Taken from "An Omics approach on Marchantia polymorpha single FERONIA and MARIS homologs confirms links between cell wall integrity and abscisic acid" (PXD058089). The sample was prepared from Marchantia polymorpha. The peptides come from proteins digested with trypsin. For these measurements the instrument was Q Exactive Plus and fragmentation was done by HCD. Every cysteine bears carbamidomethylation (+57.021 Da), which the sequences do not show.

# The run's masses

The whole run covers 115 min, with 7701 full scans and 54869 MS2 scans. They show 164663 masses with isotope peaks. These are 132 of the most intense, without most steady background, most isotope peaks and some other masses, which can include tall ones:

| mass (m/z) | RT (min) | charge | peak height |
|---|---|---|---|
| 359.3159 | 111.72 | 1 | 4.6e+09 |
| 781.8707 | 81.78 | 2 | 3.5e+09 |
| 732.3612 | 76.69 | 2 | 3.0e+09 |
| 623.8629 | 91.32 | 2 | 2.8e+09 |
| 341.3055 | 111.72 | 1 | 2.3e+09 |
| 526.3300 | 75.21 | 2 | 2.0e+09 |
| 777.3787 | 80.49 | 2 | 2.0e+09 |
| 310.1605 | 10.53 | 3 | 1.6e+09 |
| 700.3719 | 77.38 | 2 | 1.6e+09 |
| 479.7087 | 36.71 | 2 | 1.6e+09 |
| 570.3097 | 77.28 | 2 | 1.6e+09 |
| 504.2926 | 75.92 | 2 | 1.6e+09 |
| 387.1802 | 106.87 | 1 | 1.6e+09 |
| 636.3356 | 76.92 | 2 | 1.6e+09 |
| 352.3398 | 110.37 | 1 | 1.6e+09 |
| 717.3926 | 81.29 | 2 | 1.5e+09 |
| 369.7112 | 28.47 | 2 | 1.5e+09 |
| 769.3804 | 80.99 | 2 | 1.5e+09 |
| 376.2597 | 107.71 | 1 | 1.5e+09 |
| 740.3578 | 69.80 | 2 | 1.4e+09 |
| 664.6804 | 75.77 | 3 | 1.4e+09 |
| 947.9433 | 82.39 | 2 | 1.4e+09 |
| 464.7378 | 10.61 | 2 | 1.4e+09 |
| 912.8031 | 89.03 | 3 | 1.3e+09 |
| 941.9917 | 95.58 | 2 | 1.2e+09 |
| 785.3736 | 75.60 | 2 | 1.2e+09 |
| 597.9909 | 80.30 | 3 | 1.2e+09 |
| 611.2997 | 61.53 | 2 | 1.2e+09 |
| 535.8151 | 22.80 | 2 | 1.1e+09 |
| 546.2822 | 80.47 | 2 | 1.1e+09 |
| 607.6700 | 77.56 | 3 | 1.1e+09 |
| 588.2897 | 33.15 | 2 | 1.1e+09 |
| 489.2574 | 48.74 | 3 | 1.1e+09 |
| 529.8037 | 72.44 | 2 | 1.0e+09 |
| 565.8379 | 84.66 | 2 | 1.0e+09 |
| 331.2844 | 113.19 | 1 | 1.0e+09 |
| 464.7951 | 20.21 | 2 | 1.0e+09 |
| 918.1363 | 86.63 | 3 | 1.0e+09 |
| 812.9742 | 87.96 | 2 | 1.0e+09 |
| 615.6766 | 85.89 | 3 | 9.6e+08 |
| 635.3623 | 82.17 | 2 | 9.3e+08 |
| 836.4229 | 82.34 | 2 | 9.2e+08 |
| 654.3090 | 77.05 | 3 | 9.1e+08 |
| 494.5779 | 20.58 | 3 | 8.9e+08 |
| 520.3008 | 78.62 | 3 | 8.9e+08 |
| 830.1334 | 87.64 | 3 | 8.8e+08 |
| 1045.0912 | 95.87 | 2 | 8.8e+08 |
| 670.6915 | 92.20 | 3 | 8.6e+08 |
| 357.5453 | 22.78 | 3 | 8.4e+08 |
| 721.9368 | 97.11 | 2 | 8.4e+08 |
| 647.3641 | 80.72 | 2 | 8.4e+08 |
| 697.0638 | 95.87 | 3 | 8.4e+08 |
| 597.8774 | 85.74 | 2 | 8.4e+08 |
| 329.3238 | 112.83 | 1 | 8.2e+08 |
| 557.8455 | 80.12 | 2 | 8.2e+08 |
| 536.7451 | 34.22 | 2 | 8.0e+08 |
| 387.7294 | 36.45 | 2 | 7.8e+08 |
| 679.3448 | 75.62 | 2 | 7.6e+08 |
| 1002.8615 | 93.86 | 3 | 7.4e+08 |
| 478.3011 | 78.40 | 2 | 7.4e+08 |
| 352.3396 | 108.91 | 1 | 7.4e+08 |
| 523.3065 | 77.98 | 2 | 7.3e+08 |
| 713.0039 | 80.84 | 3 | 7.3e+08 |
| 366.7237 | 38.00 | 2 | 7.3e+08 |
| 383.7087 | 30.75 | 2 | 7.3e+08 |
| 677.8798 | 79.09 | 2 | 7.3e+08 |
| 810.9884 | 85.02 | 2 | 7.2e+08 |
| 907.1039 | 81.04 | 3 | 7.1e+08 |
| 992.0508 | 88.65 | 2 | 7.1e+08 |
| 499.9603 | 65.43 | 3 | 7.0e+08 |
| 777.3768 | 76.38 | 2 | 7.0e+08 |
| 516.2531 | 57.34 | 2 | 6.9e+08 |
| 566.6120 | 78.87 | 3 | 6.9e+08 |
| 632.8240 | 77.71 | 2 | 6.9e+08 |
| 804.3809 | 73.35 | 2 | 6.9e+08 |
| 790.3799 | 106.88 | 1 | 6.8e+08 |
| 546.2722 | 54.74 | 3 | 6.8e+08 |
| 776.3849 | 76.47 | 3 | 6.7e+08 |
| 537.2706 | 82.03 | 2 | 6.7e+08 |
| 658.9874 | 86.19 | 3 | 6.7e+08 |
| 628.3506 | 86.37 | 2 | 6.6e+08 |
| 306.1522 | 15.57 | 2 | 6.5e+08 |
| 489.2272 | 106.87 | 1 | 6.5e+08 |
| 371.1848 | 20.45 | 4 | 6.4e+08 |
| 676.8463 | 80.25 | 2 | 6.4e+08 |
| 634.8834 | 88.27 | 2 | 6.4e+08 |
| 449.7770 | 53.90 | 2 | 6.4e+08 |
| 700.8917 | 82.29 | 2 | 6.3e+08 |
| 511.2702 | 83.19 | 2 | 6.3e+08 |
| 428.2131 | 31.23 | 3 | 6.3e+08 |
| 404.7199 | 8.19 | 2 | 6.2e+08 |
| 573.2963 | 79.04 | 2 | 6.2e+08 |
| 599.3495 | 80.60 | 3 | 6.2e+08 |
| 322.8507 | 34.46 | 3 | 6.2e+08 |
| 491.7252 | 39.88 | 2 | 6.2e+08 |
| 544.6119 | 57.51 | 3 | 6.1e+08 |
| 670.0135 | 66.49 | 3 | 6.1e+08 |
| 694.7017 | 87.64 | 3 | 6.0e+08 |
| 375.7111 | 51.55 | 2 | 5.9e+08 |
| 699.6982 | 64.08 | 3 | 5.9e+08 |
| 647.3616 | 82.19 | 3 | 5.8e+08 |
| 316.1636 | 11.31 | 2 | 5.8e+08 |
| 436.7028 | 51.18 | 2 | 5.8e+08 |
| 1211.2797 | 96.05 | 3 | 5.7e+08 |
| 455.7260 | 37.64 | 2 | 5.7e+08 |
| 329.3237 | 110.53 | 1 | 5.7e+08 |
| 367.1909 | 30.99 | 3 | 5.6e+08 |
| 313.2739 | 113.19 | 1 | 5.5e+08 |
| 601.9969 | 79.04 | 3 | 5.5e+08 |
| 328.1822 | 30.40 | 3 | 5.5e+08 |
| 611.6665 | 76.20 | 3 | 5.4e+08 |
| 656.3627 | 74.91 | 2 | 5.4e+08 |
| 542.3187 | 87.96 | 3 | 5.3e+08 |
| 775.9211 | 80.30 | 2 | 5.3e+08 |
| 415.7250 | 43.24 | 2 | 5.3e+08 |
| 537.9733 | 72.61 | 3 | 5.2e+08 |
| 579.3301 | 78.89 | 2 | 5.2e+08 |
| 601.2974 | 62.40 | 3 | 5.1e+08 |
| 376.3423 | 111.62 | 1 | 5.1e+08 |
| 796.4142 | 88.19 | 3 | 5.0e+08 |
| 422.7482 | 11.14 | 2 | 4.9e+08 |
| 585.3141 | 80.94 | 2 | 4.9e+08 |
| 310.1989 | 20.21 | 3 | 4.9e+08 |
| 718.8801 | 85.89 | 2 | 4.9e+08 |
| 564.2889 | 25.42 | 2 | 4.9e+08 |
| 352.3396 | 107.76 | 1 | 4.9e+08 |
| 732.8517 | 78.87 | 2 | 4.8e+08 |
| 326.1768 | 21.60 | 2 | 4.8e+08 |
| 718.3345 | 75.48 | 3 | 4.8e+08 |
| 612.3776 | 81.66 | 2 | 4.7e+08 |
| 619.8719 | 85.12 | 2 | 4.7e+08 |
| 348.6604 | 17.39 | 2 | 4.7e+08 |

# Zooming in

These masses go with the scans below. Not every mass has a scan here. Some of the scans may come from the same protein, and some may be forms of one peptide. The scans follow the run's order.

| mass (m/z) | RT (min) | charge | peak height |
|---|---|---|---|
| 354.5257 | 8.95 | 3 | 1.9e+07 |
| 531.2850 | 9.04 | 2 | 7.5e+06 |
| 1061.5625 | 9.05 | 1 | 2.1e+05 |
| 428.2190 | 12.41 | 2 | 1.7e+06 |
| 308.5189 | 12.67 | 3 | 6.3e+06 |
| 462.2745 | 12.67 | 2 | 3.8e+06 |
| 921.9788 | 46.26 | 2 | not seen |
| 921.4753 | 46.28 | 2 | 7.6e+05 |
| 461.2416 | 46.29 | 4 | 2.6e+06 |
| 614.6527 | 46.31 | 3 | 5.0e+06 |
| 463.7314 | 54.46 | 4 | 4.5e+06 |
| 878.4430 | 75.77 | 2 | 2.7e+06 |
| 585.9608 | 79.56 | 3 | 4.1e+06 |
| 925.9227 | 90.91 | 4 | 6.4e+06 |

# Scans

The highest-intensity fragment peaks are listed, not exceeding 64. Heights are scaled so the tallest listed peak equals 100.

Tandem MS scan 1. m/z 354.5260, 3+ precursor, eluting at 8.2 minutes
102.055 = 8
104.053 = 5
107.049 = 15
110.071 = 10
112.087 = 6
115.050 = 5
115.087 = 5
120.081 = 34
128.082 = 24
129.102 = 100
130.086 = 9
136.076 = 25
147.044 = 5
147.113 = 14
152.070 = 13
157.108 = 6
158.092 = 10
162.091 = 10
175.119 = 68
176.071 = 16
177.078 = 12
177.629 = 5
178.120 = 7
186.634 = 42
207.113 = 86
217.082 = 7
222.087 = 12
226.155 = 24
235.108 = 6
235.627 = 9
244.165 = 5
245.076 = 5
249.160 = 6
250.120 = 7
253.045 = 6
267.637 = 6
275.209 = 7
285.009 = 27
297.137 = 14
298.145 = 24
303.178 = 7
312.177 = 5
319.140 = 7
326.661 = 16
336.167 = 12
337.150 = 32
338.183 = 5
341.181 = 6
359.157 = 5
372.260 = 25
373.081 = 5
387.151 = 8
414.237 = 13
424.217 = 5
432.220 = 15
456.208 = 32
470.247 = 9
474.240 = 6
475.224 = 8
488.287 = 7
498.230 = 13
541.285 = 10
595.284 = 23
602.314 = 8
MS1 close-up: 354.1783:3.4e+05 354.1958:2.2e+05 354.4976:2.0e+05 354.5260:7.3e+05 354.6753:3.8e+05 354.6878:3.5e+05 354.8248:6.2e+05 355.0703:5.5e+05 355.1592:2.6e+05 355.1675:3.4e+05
Best match: SFPKDDPKK
Probability correct: 0.95
Other possibilities: none close
From: Ribosomal protein L3 (AXG93_461s1200, A0A176VDP4)
Ion assignments:
y1-H2O 129.102
a2 207.113
y3++ 186.634
immonium F 120.081
int. PKDD 456.208
y3 372.260
y1 147.113
y7++ 414.237
y1-NH3 130.086
y5 602.314
y2 275.209
y3-NH3++ 178.120
int. PKD 341.181
b2 235.108
int. KDD 359.157

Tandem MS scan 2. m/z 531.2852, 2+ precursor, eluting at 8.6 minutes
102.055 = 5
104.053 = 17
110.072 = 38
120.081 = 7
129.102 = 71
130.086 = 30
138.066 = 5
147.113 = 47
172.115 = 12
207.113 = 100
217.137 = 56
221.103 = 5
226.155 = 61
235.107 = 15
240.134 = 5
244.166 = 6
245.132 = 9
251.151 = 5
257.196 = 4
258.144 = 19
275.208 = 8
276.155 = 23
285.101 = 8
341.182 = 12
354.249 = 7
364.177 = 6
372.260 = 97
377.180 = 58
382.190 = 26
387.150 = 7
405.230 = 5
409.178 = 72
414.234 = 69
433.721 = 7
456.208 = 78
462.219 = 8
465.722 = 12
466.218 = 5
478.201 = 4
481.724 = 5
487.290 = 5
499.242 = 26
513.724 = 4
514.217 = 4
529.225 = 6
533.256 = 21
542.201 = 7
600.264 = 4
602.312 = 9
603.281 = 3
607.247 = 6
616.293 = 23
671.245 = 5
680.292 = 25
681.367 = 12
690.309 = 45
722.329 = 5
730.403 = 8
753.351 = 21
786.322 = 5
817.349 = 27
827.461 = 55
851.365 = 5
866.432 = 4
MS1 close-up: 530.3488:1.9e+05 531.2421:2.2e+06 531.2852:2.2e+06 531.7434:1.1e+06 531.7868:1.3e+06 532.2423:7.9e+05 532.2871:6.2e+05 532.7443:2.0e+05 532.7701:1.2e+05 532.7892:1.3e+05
Same neutral mass as scan 1, in a different charge state and at about the same time. Recurring here: scan 1's b2, y1, y2, y3, y5 and y7++.
Best match: SFPKDDPKK
Probability correct: 0.99
Other possibilities: none close
From: Ribosomal protein L3 (AXG93_461s1200, A0A176VDP4)
Ion assignments:
a2 207.113
y3 372.260
int. PKDD 456.208
y1-H2O 129.102
y7++ 414.234
y7 827.461
y1 147.113
b6 690.309
y1-NH3 130.086
b2 235.107
int. PKD 341.182
y5 602.312
y2 275.208
y6 730.403
y3-H2O 354.249
immonium F 120.081
y7-H2O++ 405.230
y4 487.290
y2-H2O 257.196
Likely interfering peptide: MLHM[Oxidation]AGEEK (2+, m/z 531.24): b2 245.132, y2 276.155, b3 382.190, y4 462.219, b4 529.225, y5 533.256, b5 600.264, y6 680.292, b7 786.322, y7 817.349

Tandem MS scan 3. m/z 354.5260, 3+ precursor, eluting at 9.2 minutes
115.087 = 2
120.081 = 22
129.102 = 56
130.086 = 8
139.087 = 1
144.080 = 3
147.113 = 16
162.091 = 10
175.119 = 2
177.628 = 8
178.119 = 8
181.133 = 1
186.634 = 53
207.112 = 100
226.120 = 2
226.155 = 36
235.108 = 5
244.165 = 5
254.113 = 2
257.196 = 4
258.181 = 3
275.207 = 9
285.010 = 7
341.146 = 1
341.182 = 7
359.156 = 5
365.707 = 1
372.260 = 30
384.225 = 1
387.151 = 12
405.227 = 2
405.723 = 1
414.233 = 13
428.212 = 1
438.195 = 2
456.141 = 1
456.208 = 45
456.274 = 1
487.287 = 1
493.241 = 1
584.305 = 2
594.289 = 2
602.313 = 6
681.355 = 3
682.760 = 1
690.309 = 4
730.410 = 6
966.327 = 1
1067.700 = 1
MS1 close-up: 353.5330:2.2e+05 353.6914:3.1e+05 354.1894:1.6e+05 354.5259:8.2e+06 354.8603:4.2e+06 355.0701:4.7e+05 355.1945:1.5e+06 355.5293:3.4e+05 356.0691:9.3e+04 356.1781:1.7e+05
The same precursor as scan 1. Recurring here: that scan's b2, y1, y2, y3, y3++, y5 and y7++.
Best match: SFPKDDPKK
Probability correct: 0.99
Other possibilities: none close
From: Ribosomal protein L3 (AXG93_461s1200, A0A176VDP4)
Ion assignments:
a2 207.112
y1-H2O 129.102
y3++ 186.634
int. PKDD 456.208
int. PK 226.155
y3 372.260
immonium F 120.081
y1 147.113
y7++ 414.233
y2 275.207
y1-NH3 130.086
y3-NH3++ 178.119
int. PKD 341.182
y5 602.313
y6 730.410
int. KDD 359.156
b2 235.108
b6 690.309
y2-H2O 257.196
int. PKDDPK 681.355
y2-NH3 258.181
y5-H2O 584.305
y7-H2O++ 405.227
y7-NH3++ 405.723
y6++ 365.707
y4 487.287

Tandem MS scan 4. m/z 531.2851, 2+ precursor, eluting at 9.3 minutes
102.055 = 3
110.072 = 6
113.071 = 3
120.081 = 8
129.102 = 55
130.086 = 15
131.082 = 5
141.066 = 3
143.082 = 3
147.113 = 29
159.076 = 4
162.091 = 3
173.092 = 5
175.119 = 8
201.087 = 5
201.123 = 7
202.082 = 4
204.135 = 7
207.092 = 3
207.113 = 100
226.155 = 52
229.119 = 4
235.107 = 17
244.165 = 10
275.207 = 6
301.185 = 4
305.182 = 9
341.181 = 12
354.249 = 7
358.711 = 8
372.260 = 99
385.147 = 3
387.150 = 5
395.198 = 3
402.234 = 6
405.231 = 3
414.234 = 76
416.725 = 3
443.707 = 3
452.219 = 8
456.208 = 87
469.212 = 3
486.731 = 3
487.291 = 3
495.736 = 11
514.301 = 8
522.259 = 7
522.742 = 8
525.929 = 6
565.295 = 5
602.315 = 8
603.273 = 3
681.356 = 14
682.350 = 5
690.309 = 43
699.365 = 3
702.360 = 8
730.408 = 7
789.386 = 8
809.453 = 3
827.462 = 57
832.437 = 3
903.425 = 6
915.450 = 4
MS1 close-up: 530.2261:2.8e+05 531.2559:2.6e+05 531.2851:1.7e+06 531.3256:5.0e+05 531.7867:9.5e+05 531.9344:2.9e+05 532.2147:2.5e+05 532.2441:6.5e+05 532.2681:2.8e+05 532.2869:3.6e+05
The same precursor as scan 2. Shared peaks include that scan's y1, y2, y3, y4, y5, y6, y7 and y7++.
Best match: SFPKDDPKK
Probability correct: 0.99
Other possibilities: none close
From: Ribosomal protein L3 (AXG93_461s1200, A0A176VDP4)
Ion assignments:
a2 207.113
y3 372.260
int. PKDD 456.208
y7++ 414.234
y7 827.462
y1-H2O 129.102
int. PK 226.155
b6 690.309
y1 147.113
b2 235.107
y1-NH3 130.086
int. PKDDPK 681.356
int. PKD 341.181
y5 602.315
immonium F 120.081
y3-H2O 354.249
y6 730.408
y2 275.207
b8 915.450
y7-H2O++ 405.231
y4 487.291
y7-H2O 809.453

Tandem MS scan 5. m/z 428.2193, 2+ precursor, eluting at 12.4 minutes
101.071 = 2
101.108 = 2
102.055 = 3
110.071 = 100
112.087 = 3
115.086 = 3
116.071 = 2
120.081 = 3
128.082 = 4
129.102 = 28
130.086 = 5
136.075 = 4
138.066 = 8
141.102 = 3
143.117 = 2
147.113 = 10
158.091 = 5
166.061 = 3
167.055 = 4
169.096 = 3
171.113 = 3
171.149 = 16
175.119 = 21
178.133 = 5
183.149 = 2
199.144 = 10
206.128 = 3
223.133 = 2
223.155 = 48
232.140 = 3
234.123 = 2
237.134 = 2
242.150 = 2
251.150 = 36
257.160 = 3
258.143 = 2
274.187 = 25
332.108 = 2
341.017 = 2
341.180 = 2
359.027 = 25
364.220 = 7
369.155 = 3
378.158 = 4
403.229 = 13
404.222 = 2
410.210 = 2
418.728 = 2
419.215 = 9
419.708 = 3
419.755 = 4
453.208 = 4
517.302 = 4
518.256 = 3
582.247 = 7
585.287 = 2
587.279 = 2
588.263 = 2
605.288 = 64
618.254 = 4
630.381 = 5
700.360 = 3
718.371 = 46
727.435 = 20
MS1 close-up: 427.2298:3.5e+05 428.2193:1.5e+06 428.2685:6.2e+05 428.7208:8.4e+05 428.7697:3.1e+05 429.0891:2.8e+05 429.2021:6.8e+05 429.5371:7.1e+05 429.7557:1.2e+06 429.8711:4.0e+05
Best match: HLSDEVR
Probability correct: 0.99
Other possibilities: none close
From: Ribosomal protein L3 (AXG93_461s1200, A0A176VDP4)
Ion assignments:
immonium H 110.071
y5 605.288
a2 223.155
y6 718.371
b2 251.150
y2 274.187
y1 175.119
y3 403.229
p-H2O++ 419.215
b5 582.247
y1-NH3 158.091
b4 453.208
y2-NH3 257.160
y4 518.256
immonium E 102.055
y6-H2O 700.360
immonium R-NH3 112.087
p-NH3++ 419.708
int. SDE 332.108
y5-H2O 587.279
y5-NH3 588.263

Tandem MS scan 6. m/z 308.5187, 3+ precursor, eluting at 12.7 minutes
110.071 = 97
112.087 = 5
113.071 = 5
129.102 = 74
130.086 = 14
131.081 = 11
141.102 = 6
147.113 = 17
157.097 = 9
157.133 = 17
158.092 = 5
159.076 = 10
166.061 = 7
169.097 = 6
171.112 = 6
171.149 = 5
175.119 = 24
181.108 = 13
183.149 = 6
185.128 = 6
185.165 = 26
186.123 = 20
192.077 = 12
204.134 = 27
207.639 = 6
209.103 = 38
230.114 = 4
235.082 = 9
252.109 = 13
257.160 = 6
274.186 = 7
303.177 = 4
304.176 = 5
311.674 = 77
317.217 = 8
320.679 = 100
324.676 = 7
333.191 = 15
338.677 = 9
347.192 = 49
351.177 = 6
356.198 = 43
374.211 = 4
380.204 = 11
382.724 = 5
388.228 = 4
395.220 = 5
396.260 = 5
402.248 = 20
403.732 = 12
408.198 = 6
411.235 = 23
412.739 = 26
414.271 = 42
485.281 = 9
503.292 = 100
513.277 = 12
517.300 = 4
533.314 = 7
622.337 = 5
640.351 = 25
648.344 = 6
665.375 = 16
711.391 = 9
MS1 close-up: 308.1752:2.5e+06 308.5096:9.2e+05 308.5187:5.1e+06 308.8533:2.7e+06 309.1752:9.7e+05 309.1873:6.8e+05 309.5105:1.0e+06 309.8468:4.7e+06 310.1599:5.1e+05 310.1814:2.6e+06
Best match: VLAHTQVR
Probability correct: 0.99
Other possibilities: none close
From: Ribosomal protein L3 (AXG93_461s1200, A0A176VDP4)
Ion assignments:
y5++ 320.679
y4 503.292
immonium H 110.071
y5-H2O++ 311.674
y6-H2O++ 347.192
y6++ 356.198
int. AH 209.103
a2 185.165
y7++ 412.739
y5 640.351
y1 175.119
y3 402.248
int. LA-CO 157.133
int. AH-CO 181.108
y7-H2O++ 403.732
y6 711.391
y4-H2O 485.281
y2 274.186
int. LA 185.128
y2-NH3 257.160
y5-H2O 622.337
y1-NH3 158.092
immonium R-NH3 112.087
int. TQ 230.114

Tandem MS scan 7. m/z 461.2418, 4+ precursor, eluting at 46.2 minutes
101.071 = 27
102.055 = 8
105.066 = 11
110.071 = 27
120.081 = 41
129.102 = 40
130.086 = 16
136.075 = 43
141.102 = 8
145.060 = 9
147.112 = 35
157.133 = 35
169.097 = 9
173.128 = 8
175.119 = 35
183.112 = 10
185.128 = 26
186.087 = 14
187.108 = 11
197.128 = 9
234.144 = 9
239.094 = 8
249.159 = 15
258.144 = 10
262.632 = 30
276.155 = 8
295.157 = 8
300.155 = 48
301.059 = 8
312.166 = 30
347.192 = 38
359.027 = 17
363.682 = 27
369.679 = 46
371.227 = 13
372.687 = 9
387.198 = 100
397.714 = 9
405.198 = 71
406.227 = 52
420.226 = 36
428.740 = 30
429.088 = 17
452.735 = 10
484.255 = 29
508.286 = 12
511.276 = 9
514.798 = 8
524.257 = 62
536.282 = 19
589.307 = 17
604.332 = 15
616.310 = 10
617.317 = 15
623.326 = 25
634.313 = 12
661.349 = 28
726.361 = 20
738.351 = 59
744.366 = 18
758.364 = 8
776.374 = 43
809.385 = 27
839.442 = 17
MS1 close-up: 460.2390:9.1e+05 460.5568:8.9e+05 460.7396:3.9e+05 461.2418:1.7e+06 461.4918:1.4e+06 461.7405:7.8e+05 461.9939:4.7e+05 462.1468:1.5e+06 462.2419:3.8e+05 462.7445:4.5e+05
Best match: KAHLM[Oxidation]EIQVN[Deamidated]GGSIAEK
Probability correct: 0.90
Other possibilities: none close
From: Ribosomal protein L3 (AXG93_461s1200, A0A176VDP4)
Ion assignments:
y8 776.374
y1-H2O 129.102
y3 347.192
b7++ 420.226
y1 147.112
b8++ 484.255
y7 661.349
immonium Q 101.071
b6++ 363.682
immonium H 110.071
y12++ 623.326
b6 726.361
y14-H2O++ 744.366
b7 839.442
y1-NH3 130.086
y6 604.332
b2-NH3 183.112
y2-H2O 258.144
immonium E 102.055
y8-H2O 758.364
y2 276.155

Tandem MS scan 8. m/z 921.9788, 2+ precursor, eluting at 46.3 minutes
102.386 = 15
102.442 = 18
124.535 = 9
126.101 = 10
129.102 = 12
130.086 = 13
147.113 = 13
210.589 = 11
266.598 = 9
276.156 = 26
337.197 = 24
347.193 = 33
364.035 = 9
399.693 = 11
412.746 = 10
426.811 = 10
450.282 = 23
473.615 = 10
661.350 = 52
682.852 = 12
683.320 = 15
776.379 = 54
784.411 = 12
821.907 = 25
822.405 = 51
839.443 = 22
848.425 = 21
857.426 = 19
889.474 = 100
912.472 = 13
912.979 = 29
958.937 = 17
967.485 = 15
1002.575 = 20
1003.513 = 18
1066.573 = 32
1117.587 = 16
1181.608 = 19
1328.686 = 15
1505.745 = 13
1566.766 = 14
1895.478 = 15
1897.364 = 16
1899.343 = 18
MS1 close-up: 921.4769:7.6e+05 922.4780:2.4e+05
Best match: KAHLM[Oxidation]EIQVN[Deamidated]GGSIAEK as its M+1 isotope
Probability correct: 0.90
Other possibilities: none close
From: Ribosomal protein L3 (AXG93_461s1200, A0A176VDP4)
Ion assignments:
p-CH4SO++ 889.474
y8 776.379
y7 661.350
b7-NH3 822.405
y3 347.193
b9 1066.573
p-H2O++ isotope 912.979
y2 276.156
y15++ 821.907
b3 337.197
b4 450.282
b7 839.443
b16++ 848.425
b9-CH4SO 1002.575
b10 1181.608
y16++ 857.426
y10 1003.513
b13-NH3++ 683.320
y14 1505.745
y1-NH3 130.086
y1 147.113
p-H2O++ 912.472
y1-H2O 129.102

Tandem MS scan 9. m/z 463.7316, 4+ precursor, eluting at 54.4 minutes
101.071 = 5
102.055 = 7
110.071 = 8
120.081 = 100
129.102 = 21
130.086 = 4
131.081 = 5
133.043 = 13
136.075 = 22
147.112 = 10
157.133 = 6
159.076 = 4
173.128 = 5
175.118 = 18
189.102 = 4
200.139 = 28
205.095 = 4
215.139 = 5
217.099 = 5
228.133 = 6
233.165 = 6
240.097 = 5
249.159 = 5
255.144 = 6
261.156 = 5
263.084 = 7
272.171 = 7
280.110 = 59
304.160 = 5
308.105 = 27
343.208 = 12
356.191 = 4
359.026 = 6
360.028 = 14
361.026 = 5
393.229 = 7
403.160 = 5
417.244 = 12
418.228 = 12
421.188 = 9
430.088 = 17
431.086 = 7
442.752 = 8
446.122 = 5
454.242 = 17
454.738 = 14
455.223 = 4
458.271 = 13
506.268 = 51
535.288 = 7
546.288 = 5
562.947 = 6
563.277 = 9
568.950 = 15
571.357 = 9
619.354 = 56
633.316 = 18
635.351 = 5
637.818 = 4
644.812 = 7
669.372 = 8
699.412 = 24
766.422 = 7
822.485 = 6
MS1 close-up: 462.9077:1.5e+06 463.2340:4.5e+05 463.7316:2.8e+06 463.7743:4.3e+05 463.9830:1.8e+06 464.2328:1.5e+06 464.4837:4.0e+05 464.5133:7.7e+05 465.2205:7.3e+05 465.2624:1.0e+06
Best match: FGTDEGKKDIQSELER
Probability correct: 0.90
Other possibilities: none close
From: Ribosomal protein L3 (AXG93_461s1200, A0A176VDP4)
Ion assignments:
immonium F 120.081
y5 633.316
y1 175.118
y15+++ 568.950
y3 417.244
immonium E 102.055
b12-H2O++ 644.812
y2 304.160
y4 546.288
immonium Q 101.071
b4-H2O 403.160
b2 205.095

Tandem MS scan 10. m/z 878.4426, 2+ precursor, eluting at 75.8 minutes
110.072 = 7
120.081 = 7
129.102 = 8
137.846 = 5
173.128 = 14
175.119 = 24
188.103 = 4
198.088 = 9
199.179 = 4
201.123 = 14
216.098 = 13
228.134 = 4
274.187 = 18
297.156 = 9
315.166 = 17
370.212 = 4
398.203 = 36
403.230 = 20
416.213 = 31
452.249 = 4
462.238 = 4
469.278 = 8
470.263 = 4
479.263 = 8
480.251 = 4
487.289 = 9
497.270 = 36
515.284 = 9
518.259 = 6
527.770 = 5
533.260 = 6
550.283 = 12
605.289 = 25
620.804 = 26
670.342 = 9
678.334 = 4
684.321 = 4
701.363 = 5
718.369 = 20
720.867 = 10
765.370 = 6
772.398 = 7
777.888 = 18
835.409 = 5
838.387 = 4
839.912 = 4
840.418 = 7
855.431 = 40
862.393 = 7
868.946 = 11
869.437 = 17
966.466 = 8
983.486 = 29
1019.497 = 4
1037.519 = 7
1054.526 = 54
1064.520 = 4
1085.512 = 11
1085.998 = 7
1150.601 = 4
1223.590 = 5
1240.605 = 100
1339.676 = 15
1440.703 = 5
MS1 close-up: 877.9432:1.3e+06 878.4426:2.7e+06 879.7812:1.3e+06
Best match: SLNTVWAQHLSDEVR as its M+1 isotope
Probability correct: 0.99
Other possibilities: none close
From: Ribosomal protein L3 (AXG93_461s1200, A0A176VDP4)
Ion assignments:
y10 1240.605
y9 1054.526
y7 855.431
b4-H2O 398.203
b5-H2O 497.270
b4 416.213
y8 983.486
y10++ 620.804
y5 605.289
y1 175.119
y6 718.369
y3 403.230
y2 274.187
y13++ 777.888
p-NH3++ 869.437
b3 315.166
y11 1339.676
a2 173.128
b2 201.123
int. NT 216.098
p-H2O++ 868.946
y12++ 720.867
a5 487.289
b5 515.284
y11++ 670.342
int. NT-H2O 198.088
b3-H2O 297.156
y8-NH3 966.466
immonium H 110.072
b7 772.398
b9 1037.519
y4 518.259
b6 701.363
y10-NH3 1223.590
y9++ 527.770
b10 1150.601
b9-H2O 1019.497
int. LN 228.134
int. NT-CO 188.103

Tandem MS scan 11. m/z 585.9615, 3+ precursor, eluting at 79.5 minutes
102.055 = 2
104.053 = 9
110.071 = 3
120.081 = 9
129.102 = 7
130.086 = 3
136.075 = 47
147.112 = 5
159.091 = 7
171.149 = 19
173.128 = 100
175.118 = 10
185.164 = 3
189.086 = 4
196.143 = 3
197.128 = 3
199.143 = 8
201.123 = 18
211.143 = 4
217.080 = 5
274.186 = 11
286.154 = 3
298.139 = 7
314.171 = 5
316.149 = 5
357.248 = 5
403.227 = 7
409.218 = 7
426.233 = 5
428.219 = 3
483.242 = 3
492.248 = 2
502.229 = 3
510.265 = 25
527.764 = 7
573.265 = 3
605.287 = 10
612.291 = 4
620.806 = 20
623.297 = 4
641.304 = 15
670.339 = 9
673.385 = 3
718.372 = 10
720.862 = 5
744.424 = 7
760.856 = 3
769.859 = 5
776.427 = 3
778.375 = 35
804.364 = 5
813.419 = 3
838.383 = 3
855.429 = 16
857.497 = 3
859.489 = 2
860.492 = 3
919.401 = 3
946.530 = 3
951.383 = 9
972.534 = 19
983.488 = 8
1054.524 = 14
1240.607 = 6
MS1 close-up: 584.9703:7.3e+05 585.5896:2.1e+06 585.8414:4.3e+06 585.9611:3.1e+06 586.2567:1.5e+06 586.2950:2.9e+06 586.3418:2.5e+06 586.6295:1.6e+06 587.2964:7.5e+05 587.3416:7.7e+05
Relative to scan 5, the neutral mass is about 900.44 Da heavier. Recurring here: scan 5's y1, y2, y3, y5 and y6.
Best match: SLN[Deamidated]TVWAQHLSDEVR
Probability correct: 0.90
Other possibilities: none close
From: Ribosomal protein L3 (AXG93_461s1200, A0A176VDP4)
Ion assignments:
a2 173.128
y13++ 778.375
y10++ 620.806
b2 201.123
y7 855.429
y9 1054.524
y2 274.186
y5 605.287
y1 175.118
y6 718.372
y11++ 670.339
y8 983.488
b3-H2O 298.139
immonium W 159.091
y9++ 527.764
y3 403.227
y10 1240.607
y12++ 720.862
b3 316.149
y13-NH3++ 769.859
int. N[Deamidated]T 217.080
y10-NH3++ 612.291
int. N[Deamidated]T-CO 189.086
immonium H 110.071
y7++ 428.219
int. VW 286.154
int. N[Deamidated]TVW 502.229
y8-H2O++ 483.242
immonium E 102.055
y8++ 492.248

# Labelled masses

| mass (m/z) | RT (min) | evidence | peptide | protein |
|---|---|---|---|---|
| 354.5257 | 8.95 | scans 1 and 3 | SFPKDDPKK | Ribosomal protein L3 (A0A176VDP4) |
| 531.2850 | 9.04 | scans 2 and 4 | SFPKDDPKK | Ribosomal protein L3 (A0A176VDP4) |
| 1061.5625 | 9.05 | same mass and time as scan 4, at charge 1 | SFPKDDPKK | Ribosomal protein L3 (A0A176VDP4) |
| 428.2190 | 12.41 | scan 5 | HLSDEVR | Ribosomal protein L3 (A0A176VDP4) |
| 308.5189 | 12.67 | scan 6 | VLAHTQVR | Ribosomal protein L3 (A0A176VDP4) |
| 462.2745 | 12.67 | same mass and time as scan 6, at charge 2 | VLAHTQVR | Ribosomal protein L3 (A0A176VDP4) |
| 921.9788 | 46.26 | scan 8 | KAHLM[Oxidation]EIQVN[Deamidated]GGSIAEK as its M+1 isotope | Ribosomal protein L3 (A0A176VDP4) |
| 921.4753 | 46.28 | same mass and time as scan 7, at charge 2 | KAHLM[Oxidation]EIQVN[Deamidated]GGSIAEK | Ribosomal protein L3 (A0A176VDP4) |
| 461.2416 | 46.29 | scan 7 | KAHLM[Oxidation]EIQVN[Deamidated]GGSIAEK | Ribosomal protein L3 (A0A176VDP4) |
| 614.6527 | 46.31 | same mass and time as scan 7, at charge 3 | KAHLM[Oxidation]EIQVN[Deamidated]GGSIAEK | Ribosomal protein L3 (A0A176VDP4) |
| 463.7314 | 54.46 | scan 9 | FGTDEGKKDIQSELER | Ribosomal protein L3 (A0A176VDP4) |
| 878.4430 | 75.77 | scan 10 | SLNTVWAQHLSDEVR as its M+1 isotope | Ribosomal protein L3 (A0A176VDP4) |
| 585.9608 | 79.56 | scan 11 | SLN[Deamidated]TVWAQHLSDEVR | Ribosomal protein L3 (A0A176VDP4) |
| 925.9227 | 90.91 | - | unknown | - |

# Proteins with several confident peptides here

- Scans 1, 2, 3, 4, 5, 6, 7, 8, 9, 10 and 11: 6 peptides of Ribosomal protein L3 (AXG93_461s1200, A0A176VDP4). These scans cover residues 31-39, 101-115, 137-152, 162-169 and 178-194 of its 389 residues.